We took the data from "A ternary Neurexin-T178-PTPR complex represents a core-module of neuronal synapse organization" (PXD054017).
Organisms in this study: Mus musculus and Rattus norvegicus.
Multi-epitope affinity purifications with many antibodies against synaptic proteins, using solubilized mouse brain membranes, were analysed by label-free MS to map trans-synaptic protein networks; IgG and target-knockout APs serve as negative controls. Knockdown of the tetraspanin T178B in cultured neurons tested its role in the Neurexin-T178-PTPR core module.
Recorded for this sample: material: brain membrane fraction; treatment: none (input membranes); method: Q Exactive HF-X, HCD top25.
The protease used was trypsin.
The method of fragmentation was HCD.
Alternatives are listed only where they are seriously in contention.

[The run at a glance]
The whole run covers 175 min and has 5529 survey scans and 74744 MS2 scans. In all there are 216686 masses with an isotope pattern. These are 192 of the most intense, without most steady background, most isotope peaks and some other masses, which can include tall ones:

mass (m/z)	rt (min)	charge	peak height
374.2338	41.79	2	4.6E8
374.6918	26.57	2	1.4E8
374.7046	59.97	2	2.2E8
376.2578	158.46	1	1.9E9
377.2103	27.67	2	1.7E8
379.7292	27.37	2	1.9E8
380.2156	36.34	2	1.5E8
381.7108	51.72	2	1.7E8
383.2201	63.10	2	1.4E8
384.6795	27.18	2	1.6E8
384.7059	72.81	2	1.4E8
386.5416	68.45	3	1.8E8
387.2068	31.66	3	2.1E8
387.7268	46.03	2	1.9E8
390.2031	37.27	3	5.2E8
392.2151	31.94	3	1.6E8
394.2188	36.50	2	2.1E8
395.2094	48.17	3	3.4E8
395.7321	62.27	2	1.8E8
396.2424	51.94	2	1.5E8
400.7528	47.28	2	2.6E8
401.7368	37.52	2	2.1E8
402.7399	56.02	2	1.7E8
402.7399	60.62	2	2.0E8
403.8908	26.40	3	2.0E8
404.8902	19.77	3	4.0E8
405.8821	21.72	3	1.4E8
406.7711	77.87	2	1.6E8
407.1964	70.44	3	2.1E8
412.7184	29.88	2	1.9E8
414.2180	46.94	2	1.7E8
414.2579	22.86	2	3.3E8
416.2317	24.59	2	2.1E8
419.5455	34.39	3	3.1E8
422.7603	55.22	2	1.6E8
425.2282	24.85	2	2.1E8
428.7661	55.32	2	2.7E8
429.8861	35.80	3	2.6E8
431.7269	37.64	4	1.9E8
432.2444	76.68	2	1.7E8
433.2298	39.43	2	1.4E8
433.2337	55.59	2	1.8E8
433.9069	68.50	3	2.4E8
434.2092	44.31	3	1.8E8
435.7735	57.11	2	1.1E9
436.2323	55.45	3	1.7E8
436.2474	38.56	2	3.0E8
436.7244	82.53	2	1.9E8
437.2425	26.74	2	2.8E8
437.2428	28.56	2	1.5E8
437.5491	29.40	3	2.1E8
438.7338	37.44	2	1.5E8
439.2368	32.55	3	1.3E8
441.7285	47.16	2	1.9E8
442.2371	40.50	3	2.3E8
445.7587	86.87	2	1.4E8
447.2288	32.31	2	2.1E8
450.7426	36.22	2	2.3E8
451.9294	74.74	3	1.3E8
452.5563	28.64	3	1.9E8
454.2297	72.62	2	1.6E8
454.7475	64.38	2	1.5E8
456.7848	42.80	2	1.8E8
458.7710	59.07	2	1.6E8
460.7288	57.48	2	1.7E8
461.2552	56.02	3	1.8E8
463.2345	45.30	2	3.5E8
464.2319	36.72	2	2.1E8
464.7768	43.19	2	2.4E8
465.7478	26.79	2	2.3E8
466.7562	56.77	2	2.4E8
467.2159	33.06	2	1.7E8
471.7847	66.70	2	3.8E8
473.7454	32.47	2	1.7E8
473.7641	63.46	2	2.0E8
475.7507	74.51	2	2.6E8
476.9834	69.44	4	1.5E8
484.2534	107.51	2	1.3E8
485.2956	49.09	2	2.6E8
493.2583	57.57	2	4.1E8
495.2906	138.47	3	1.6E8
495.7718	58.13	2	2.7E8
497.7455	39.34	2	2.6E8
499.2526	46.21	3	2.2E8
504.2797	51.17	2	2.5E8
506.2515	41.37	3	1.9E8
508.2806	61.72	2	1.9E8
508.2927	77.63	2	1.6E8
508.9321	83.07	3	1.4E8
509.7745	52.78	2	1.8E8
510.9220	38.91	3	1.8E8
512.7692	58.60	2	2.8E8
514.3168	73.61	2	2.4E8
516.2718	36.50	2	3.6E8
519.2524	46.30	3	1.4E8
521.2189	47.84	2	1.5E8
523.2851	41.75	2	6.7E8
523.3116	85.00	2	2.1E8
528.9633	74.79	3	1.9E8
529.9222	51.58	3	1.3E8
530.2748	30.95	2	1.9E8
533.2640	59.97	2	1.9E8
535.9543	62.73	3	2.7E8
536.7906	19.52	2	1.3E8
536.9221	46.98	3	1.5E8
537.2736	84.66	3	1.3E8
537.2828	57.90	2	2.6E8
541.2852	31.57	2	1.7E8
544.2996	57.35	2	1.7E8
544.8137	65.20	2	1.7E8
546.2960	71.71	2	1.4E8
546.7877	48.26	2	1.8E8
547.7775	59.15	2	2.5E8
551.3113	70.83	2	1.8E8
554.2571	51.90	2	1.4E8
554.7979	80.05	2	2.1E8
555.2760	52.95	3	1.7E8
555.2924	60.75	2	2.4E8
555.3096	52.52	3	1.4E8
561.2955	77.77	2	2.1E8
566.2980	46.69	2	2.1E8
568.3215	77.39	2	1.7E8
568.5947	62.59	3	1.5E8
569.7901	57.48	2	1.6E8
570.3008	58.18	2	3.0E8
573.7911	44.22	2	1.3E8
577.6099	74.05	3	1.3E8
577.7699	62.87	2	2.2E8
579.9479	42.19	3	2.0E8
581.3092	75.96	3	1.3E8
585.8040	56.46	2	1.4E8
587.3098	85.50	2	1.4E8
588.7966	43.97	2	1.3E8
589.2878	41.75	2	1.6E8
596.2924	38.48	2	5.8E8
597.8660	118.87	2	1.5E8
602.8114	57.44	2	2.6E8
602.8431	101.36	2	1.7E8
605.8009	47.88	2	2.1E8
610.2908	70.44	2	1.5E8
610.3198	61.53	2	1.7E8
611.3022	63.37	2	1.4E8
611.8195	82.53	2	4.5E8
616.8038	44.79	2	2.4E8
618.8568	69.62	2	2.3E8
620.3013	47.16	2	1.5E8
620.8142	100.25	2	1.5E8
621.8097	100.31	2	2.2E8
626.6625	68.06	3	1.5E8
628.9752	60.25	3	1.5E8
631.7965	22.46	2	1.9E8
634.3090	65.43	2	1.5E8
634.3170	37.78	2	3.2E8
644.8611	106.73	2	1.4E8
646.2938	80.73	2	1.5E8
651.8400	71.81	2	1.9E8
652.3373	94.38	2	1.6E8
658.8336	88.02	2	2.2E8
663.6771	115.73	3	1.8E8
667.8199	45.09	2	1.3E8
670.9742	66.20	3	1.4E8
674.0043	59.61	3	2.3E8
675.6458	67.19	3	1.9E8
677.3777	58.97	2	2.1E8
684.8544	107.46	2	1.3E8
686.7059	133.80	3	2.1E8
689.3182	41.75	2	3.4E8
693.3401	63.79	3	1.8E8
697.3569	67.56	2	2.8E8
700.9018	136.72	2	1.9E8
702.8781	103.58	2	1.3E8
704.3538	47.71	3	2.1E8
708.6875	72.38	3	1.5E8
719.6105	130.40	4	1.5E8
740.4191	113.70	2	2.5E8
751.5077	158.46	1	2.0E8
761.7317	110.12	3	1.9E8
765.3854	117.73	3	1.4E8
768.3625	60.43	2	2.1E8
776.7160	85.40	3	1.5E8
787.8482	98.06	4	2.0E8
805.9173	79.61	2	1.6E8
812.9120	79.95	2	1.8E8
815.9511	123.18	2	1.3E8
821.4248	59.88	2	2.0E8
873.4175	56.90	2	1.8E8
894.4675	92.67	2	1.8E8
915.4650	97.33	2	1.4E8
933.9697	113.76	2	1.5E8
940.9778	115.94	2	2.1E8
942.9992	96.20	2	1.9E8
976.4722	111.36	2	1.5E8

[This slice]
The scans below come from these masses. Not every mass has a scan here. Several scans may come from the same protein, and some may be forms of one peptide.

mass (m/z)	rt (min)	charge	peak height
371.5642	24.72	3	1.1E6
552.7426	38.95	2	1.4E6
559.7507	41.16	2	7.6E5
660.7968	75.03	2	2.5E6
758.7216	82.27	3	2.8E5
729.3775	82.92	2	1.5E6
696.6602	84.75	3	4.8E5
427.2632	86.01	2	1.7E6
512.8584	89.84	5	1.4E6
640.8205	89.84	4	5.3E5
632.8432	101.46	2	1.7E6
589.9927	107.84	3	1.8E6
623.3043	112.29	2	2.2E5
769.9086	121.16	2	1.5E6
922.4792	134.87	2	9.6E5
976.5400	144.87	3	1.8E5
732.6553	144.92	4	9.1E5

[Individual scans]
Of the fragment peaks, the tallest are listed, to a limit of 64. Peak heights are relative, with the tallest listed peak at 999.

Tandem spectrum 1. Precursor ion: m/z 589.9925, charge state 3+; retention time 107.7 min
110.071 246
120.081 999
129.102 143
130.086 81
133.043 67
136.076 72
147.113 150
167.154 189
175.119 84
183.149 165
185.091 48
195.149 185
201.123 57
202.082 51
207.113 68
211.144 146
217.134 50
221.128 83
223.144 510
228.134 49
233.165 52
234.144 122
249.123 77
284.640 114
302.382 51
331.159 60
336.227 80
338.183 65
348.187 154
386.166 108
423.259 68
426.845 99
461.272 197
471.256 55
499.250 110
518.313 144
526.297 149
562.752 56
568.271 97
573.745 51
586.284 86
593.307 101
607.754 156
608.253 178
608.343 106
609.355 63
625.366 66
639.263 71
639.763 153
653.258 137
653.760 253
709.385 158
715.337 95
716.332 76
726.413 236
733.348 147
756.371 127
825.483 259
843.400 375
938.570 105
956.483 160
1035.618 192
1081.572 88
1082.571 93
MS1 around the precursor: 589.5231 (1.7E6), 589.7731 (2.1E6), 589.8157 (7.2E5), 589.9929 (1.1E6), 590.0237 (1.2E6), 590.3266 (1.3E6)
Proposed peptides: unassigned

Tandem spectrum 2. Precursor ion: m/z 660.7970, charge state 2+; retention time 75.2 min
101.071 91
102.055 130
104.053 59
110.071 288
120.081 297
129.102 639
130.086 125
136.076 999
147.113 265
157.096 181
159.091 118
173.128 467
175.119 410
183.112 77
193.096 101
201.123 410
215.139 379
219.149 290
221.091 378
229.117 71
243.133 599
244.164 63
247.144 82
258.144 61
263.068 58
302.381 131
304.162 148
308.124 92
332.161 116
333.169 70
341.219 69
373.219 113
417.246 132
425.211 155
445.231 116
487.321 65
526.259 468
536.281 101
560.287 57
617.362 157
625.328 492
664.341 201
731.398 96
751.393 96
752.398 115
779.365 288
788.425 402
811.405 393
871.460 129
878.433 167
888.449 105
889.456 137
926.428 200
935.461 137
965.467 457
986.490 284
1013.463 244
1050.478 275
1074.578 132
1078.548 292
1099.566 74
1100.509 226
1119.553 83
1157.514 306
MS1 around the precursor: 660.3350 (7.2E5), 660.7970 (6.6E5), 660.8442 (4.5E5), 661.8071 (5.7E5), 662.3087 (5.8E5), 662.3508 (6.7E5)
Proposed peptides:
1) YGSSDWVTSYR | 99%
What each peak is:
175.119,y1
425.211,y3
526.259,y4
625.328,y5
811.405,y6
926.428,y7
1013.463,y8
1100.509,y9
1157.514,y10
221.091,b2
308.124,b3
304.162,y5-18(2+)
193.096,a2
136.076,Imm-Y
159.091,Imm-W
Further peaks fit a co-eluting peptide: LEISVDQYPTR/2 at m/z 660.84, with b2 243.133, y3 373.219, y4 536.281, y5 664.341, y6 779.365, y7 878.433, y8 965.467, y9 1078.548

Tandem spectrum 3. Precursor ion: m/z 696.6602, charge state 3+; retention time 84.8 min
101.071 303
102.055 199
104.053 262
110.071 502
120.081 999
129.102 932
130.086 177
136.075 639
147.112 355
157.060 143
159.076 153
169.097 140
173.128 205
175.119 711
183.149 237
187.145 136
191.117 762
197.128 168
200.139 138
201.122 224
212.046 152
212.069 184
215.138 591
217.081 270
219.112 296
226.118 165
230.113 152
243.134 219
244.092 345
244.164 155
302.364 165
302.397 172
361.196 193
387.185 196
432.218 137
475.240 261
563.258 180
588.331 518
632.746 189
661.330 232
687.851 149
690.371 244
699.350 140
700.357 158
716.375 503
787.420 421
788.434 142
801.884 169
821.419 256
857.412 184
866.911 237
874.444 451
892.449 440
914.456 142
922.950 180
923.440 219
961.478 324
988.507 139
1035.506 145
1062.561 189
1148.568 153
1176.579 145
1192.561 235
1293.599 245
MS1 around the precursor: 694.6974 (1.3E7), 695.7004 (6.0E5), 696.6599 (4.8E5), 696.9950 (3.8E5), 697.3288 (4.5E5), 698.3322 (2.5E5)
Proposed peptides:
1) AFSSSSDITGSSSSAQLNWR | 99%
What each peak is:
175.119,y1
361.196,y2
475.240,y3
588.331,y4
716.375,y5
787.420,y6
874.444,y7
961.478,y8
1192.561,y11
1293.599,y12
219.112,b2
699.350,y5-17
857.412,y7-17
191.117,a2
387.185,int. DITG
101.071,Imm-Q
120.081,Imm-F
788.434,y6 M+1

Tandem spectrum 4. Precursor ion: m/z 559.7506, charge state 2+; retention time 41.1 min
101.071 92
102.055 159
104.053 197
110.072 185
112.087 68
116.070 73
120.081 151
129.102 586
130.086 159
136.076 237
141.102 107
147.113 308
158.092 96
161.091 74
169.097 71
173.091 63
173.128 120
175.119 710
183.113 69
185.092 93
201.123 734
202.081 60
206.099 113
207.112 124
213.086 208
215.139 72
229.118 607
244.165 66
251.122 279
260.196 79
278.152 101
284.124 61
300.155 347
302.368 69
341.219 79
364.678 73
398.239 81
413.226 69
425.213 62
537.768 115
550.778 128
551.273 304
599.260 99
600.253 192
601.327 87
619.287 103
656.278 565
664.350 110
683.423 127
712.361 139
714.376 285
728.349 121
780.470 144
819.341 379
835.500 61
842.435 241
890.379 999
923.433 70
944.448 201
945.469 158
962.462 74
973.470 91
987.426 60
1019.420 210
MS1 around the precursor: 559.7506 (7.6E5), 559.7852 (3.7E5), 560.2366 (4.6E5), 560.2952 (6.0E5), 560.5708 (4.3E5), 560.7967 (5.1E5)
Proposed peptides:
1) VEAYGC[Propionamide]SYR | 90%
What each peak is:
175.119,y1
425.213,y3
599.260,y4
656.278,y5
819.341,y6
890.379,y7
1019.420,y8
229.118,b2
300.155,b3
158.092,y1-17
201.123,a2
102.055,Imm-E
112.087,Imm-R-17
136.076,Imm-Y

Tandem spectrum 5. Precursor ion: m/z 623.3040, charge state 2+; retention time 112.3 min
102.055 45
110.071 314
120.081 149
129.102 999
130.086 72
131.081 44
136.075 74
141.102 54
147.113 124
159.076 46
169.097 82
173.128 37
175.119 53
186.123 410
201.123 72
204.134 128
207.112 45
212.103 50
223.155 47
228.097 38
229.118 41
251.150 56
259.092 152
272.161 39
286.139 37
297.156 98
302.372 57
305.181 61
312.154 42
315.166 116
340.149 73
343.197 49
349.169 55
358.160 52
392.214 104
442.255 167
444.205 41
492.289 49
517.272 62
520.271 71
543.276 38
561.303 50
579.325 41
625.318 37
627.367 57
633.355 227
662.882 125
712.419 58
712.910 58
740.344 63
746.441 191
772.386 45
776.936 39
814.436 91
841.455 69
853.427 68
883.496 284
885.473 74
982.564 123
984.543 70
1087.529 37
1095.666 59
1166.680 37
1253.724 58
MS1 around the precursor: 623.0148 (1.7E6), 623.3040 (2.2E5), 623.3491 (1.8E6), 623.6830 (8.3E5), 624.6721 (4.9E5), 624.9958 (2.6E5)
Proposed peptides:
1) GTSFLDYLSDK | 90%
What each peak is:
147.113,y1
349.169,y3
625.318,y5
740.344,y6
853.427,y7
1087.529,y9
159.076,b2
129.102,y1-18
130.086,y1-17
228.097,b3-18
131.081,a2
120.081,Imm-F
136.075,Imm-Y
Further peaks fit a co-eluting peptide: GKEEVASALVHILQSTGK/3 at m/z 623.02, with b2 186.123, y2 204.134, y3 305.181, b3 315.166, y4 392.214, b4 444.205, y5 520.271, b5 543.276, y6 633.355, y7 746.441, b8 772.386, y8 883.496, b9 885.473, y9 982.564, b10 984.543, y11 1166.680, y12 1253.724

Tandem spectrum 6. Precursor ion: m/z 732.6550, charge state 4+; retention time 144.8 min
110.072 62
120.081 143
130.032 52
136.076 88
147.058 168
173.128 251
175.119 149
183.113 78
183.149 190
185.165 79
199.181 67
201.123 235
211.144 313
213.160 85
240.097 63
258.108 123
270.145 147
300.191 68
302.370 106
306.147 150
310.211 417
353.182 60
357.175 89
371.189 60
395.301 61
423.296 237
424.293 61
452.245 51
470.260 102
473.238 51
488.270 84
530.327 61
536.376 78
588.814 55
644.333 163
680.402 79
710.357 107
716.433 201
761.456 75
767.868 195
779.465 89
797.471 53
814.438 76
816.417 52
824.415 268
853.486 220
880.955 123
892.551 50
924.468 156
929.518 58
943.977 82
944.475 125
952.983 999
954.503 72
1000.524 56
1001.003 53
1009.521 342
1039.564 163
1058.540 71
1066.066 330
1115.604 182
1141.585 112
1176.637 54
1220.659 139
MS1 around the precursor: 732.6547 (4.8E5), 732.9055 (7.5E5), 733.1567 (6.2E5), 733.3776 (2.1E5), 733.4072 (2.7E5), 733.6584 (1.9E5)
Proposed peptides:
1) LSSTVPLVILGSLLDDQHWHSVLLER | 99%
What each peak is:
175.119,y1
530.327,y4
716.433,y6
853.486,y7
1039.564,y8
1176.637,y9
588.814,y9(2+)
710.357,y11(2+)
767.868,y12(2+)
824.415,y13(2+)
880.955,y14(2+)
924.468,y15(2+)
952.983,y16(2+)
1009.521,y17(2+)
1066.066,y18(2+)
1115.604,y19(2+)
1220.659,y21(2+)
201.123,b2
488.270,b5
797.471,b8
644.333,y10-17(2+)
943.977,y16-18(2+)
944.475,y16-17(2+)
1000.524,y17-18(2+)
1001.003,y17-17(2+)
183.113,b2-18
270.145,b3-18
371.189,b4-18
470.260,b5-18
680.402,b7-18
779.465,b8-18
892.551,b9-18
1141.585,b21-17(2+)
173.128,a2
183.149,int. PL-28
185.165,int. LV-28
211.144,int. PL
213.160,int. LV
300.191,int. SVL
310.211,int. VPL
423.296,int. PLVI
536.376,int. PLVIL
110.072,Imm-H
424.293,int. PLVI M+1

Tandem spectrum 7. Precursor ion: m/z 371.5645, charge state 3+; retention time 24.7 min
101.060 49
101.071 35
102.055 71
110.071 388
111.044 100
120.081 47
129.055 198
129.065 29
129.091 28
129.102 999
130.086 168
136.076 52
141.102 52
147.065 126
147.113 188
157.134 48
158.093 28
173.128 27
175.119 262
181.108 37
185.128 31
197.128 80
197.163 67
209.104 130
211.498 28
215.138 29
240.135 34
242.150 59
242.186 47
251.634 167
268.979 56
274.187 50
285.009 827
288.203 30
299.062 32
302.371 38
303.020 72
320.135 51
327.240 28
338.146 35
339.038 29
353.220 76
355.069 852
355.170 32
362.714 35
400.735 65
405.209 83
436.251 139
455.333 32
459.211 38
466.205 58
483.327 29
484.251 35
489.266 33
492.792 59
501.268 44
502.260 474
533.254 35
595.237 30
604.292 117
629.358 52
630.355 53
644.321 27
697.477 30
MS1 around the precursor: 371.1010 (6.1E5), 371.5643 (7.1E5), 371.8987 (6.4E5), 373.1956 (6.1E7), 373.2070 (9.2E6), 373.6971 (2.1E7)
Proposed peptides:
1) KLAGLKPTER | 99%
What each peak is:
175.119,y1
405.209,y3
502.260,y4
251.634,y4(2+)
630.355,y5
400.735,y7(2+)
436.251,y8(2+)
492.792,y9(2+)
242.186,b2
483.327,b5
158.093,y1-17
484.251,y4-18
353.220,b4-17
455.333,a5
242.150,int. LAG
102.055,Imm-E

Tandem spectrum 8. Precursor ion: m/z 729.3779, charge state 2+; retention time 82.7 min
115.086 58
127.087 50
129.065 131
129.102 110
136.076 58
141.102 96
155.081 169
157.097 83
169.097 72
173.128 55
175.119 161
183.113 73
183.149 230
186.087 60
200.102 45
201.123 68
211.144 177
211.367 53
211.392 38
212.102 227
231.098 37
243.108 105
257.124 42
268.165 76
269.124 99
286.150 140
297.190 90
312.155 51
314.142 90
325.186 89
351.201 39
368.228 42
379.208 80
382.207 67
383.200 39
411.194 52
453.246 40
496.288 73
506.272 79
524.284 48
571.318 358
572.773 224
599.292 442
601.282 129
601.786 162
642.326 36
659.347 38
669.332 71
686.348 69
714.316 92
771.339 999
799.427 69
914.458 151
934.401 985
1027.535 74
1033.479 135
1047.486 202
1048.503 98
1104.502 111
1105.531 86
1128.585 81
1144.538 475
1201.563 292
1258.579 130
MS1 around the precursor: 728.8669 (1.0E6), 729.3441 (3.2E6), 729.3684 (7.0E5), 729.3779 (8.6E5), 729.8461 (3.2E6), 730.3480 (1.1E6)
Proposed peptides:
1) VTETLDLDPEVAR | 90%
What each peak is:
175.119,y1
571.318,y5
686.348,y6
799.427,y7
914.458,y8
1027.535,y9
1128.585,y10
201.123,b2
183.113,b2-18
312.155,b3-18
173.128,a2
Further peaks fit a co-eluting peptide: AGAGGPLYGDGYGFR/2 at m/z 729.35, with b2 129.065, b3 200.102, b4 257.124, b5 314.142, y3 379.208, b6 411.194, b7 524.284, y5 599.292, y6 714.316, y7 771.339, y8 934.401, y9 1047.486, y10 1144.538, y11 1201.563, y12 1258.579

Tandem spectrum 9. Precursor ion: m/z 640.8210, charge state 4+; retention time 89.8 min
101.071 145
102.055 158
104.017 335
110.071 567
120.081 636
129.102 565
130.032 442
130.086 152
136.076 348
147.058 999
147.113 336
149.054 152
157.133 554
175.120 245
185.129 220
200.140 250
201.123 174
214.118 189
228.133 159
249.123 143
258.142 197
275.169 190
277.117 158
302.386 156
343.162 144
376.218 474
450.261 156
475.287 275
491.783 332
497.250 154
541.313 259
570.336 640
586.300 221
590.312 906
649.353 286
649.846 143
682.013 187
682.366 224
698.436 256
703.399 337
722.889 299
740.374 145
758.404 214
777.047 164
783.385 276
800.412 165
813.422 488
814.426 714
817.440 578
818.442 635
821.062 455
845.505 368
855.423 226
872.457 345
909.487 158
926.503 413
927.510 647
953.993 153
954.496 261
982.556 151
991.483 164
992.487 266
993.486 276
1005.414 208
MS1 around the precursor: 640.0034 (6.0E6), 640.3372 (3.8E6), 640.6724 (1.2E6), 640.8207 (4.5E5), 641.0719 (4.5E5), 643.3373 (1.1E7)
Proposed peptides:
1) VNESSHYDLAFTDVHFKPGQIR | 99%
What each peak is:
175.120,y1
570.336,y5
698.436,y6
845.505,y7
982.556,y8
491.783,y8(2+)
541.313,y9(2+)
649.353,y11(2+)
722.889,y12(2+)
758.404,y13(2+)
872.457,y15(2+)
953.993,y16(2+)
682.013,y17(3+)
821.062,y21(3+)
214.118,b2
343.162,b3
590.312,y10-17(2+)
101.071,Imm-Q
102.055,Imm-E
110.071,Imm-H
120.081,Imm-F
136.076,Imm-Y
649.846,y11(2+) M+1
954.496,y16(2+) M+1

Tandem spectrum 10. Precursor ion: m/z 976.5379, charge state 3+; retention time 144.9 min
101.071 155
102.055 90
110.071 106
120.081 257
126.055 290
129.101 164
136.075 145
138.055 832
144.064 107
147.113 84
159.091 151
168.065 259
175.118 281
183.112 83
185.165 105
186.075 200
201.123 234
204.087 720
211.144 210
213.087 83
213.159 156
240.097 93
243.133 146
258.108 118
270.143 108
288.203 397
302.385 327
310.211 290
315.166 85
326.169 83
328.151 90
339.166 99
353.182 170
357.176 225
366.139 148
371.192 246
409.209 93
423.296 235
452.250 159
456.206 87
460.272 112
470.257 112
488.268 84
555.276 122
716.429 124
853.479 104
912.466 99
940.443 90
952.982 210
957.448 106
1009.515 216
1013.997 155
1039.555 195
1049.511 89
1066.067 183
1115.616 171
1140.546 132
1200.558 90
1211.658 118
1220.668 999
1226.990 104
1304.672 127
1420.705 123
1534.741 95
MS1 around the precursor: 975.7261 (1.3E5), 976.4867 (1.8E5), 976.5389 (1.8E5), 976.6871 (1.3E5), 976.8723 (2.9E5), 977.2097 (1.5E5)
Same neutral mass as scan 6, in a different charge state and at about the same time. Recurring here: scan 6's y6, y7, y8, y16(2+), y17(2+), y18(2+), y19(2+) and y21(2+).
Proposed peptides:
1) LSSTVPLVILGSLLDDQHWHSVLLER | 90%
What each peak is:
175.118,y1
716.429,y6
853.479,y7
1039.555,y8
1304.672,y10
1534.741,y12
952.982,y16(2+)
1009.515,y17(2+)
1066.067,y18(2+)
1115.616,y19(2+)
1220.668,y21(2+)
201.123,b2
488.268,b5
1211.658,y21-18(2+)
183.112,b2-18
270.143,b3-18
371.192,b4-18
470.257,b5-18
460.272,a5
310.211,int. VPL
423.296,int. PLVI
101.071,Imm-Q
102.055,Imm-E
110.071,Imm-H
159.091,Imm-W

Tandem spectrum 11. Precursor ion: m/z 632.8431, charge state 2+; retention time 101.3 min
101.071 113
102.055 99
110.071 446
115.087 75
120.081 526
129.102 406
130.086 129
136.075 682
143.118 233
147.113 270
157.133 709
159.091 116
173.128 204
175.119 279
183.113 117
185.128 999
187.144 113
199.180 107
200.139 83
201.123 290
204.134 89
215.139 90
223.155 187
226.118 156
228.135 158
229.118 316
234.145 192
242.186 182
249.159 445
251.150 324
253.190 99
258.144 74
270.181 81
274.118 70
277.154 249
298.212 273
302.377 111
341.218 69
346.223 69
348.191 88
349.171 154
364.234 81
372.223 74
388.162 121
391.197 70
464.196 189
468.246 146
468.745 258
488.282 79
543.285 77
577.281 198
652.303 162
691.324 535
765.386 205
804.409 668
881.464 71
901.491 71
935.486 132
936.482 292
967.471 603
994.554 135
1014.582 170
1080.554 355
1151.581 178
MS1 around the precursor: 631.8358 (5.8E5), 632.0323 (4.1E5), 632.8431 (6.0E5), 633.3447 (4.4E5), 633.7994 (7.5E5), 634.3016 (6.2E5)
Proposed peptides:
1) LALYLNLDDSK | 99%
What each peak is:
147.113,y1
234.145,y2
349.171,y3
464.196,y4
577.281,y5
691.324,y6
804.409,y7
967.471,y8
1080.554,y9
1151.581,y10
185.128,b2
298.212,b3
129.102,y1-18
130.086,y1-17
157.133,a2
200.139,int. LN-28
201.123,int. LD-28
228.135,int. LN
229.118,int. LD
249.159,int. LY-28
277.154,int. LY
341.218,int. LNL
348.191,int. ALY
391.197,int. YLN
136.075,Imm-Y

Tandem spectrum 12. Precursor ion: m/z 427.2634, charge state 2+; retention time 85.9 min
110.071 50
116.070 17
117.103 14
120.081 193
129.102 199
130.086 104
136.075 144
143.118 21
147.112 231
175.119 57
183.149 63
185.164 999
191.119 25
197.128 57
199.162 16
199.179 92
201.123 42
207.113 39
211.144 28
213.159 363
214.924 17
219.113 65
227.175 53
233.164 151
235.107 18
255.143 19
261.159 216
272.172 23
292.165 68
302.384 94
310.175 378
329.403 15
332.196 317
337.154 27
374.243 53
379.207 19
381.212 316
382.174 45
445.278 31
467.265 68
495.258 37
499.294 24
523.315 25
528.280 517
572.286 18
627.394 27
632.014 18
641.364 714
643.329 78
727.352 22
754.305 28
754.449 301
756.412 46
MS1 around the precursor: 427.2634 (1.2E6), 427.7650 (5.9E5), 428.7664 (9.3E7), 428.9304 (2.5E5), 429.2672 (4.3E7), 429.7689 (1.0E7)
Proposed peptides:
1) VLIFAYK | 98%
What each peak is:
147.112,y1
310.175,y2
381.212,y3
528.280,y4
641.364,y5
754.449,y6
213.159,b2
129.102,y1-18
130.086,y1-17
292.165,y2-18
185.164,a2
191.119,int. FA-28
199.179,int. LI-28
207.113,int. AY-28
219.113,int. FA
227.175,int. LI
233.164,int. IF-28
235.107,int. AY
261.159,int. IF
332.196,int. IFA
374.243,int. LIF
382.174,int. FAY
445.278,int. LIFA
495.258,int. IFAY
120.081,Imm-F
136.075,Imm-Y

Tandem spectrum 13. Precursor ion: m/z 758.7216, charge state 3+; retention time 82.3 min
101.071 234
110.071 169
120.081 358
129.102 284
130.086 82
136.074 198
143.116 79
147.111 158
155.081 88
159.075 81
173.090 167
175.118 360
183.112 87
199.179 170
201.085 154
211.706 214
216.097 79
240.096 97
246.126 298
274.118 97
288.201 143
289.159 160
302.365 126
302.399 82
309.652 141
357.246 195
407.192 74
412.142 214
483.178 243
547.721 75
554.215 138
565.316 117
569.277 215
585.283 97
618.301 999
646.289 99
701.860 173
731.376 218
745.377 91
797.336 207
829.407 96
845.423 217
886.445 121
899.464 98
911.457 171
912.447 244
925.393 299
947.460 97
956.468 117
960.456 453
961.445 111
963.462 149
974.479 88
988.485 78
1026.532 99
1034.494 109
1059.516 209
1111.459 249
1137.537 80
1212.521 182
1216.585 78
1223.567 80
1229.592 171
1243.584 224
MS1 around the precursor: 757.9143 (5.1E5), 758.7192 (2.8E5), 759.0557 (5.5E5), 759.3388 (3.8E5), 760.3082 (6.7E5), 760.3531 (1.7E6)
Proposed peptides:
1) AETNLKETSLQVDNLPQSMR | 90%
What each peak is:
175.118,y1
618.301,y5
309.652,y5(2+)
731.376,y6
845.423,y7
960.456,y8
1059.516,y9
201.085,b2
974.479,b9
585.283,y10-18(2+)
956.468,b9-18
173.090,a2
101.071,Imm-Q
961.445,y8 M+1

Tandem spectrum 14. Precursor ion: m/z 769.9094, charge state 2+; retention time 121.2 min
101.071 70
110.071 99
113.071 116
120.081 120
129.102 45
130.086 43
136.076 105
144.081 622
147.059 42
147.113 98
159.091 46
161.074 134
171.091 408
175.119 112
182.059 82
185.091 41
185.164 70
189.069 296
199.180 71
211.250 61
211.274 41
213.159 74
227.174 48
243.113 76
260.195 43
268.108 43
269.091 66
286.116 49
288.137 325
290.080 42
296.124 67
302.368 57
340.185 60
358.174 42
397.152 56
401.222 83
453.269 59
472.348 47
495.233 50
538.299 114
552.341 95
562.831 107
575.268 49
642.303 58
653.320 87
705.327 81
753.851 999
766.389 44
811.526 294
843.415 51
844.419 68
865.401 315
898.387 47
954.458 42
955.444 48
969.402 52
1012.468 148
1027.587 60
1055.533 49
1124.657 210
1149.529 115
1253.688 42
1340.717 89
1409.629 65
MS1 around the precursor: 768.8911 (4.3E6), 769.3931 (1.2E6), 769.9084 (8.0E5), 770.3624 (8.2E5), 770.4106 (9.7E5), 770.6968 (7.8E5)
Proposed peptides: not identified

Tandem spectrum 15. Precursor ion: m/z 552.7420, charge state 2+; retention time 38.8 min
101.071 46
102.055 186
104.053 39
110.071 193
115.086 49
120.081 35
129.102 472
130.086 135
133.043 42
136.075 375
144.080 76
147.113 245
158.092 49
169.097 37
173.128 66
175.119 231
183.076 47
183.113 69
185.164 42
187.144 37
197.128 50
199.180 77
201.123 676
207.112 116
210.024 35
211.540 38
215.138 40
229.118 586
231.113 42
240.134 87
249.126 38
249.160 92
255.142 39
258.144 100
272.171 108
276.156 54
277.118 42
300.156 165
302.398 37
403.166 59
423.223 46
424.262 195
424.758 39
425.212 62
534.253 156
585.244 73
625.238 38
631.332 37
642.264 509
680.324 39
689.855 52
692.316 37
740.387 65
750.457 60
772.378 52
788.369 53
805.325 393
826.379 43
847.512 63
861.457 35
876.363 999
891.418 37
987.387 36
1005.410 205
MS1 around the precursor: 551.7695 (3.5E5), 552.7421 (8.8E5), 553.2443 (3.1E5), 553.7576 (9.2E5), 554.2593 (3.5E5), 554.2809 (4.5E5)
Against scan 4, the neutral mass is about 14.02 Da lighter. The peaks in common include that scan's b2, b3, y1 and y3. Moved by the same mass: scan 4's y4 to 585.244, y5 to 642.264, y6 to 805.325, y7 to 876.363, y8 to 1005.410.
Proposed peptides:
1) VEAYGC[Carbamidomethyl]SYR | 99%
What each peak is:
175.119,y1
425.212,y3
585.244,y4
642.264,y5
805.325,y6
403.166,y6(2+)
876.363,y7
1005.410,y8
229.118,b2
300.156,b3
158.092,y1-17
625.238,y5-17
987.387,y8-18
201.123,a2
102.055,Imm-E
133.043,Imm-C(cam)
136.075,Imm-Y

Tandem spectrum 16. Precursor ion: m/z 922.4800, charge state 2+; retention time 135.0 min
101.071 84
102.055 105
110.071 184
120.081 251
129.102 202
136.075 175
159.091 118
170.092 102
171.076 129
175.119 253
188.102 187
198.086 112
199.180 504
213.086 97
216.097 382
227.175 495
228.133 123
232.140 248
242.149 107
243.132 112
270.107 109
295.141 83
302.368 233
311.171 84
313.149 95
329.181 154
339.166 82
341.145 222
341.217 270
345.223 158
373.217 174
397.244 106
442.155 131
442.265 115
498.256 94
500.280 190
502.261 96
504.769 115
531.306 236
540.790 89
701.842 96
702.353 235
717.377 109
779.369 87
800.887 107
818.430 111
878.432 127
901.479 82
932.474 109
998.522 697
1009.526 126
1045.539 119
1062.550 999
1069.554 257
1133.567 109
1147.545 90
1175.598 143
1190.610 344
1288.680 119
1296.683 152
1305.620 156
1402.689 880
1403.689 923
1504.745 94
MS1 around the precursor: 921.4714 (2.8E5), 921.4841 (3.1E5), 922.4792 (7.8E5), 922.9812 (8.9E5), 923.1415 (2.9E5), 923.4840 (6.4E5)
Proposed peptides:
1) LLNTPDGAPFTWWIGR | 99%
What each peak is:
175.119,y1
232.140,y2
345.223,y3
531.306,y4
717.377,y5
818.430,y6
1062.550,y8
1190.610,y10
1305.620,y11
1402.689,y12
701.842,y12(2+)
227.175,b2
341.217,b3
442.265,b4
800.887,y14-17(2+)
199.180,a2
188.102,int. NT-28
198.086,int. NT-18
213.086,int. PD
216.097,int. NT
228.133,int. LN
270.107,int. PDG
295.141,int. NTP-18
311.171,int. LNT-18
313.149,int. NTP
329.181,int. LNT
341.145,int. PDGA
120.081,Imm-F
159.091,Imm-W
1403.689,y12 M+1

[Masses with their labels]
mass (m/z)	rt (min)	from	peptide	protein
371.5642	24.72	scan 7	KLAGLKPTER	Vps18
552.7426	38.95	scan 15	VEAYGC[Carbamidomethyl]SYR	Cntnap5a
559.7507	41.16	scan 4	VEAYGC[Propionamide]SYR	Cntnap5a
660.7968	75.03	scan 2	YGSSDWVTSYR	Cntnap5a (or a close relative)
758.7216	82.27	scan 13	AETNLKETSLQVDNLPQSMR	Cntnap5a
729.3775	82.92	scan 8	VTETLDLDPEVAR	Cntnap5a
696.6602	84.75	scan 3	AFSSSSDITGSSSSAQLNWR	Cntnap5a
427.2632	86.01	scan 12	VLIFAYK	Tpp2
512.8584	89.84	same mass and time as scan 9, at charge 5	VNESSHYDLAFTDVHFKPGQIR	Tpp2
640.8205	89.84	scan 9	VNESSHYDLAFTDVHFKPGQIR	Tpp2
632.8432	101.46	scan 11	LALYLNLDDSK	Cntnap5a (or a close relative)
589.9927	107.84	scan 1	unassigned	-
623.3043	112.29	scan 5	GTSFLDYLSDK	Bltp3b
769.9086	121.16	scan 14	unassigned	-
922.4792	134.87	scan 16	LLNTPDGAPFTWWIGR	Cntnap5a (or a close relative)
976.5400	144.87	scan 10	LSSTVPLVILGSLLDDQHWHSVLLER	Cntnap5a
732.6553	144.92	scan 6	LSSTVPLVILGSLLDDQHWHSVLLER	Cntnap5a

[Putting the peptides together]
- Scans 2, 3, 4, 6, 8, 10, 11, 13, 15 and 16: 8 peptides of Contactin-associated protein like 5-1 (Cntnap5a, Q0V8T9). These scans cover residues 42-61, 97-107, 169-177, 238-248, 251-276, 687-702, 879-898 and 1142-1154 of its 1304 residues. 3 of the peptides could also come from a close relative.
- Scans 9 and 12: 2 peptides of Tripeptidyl-peptidase 2 (Tpp2, Q64514). These scans cover residues 639-660 and 1194-1200 of its 1262 residues.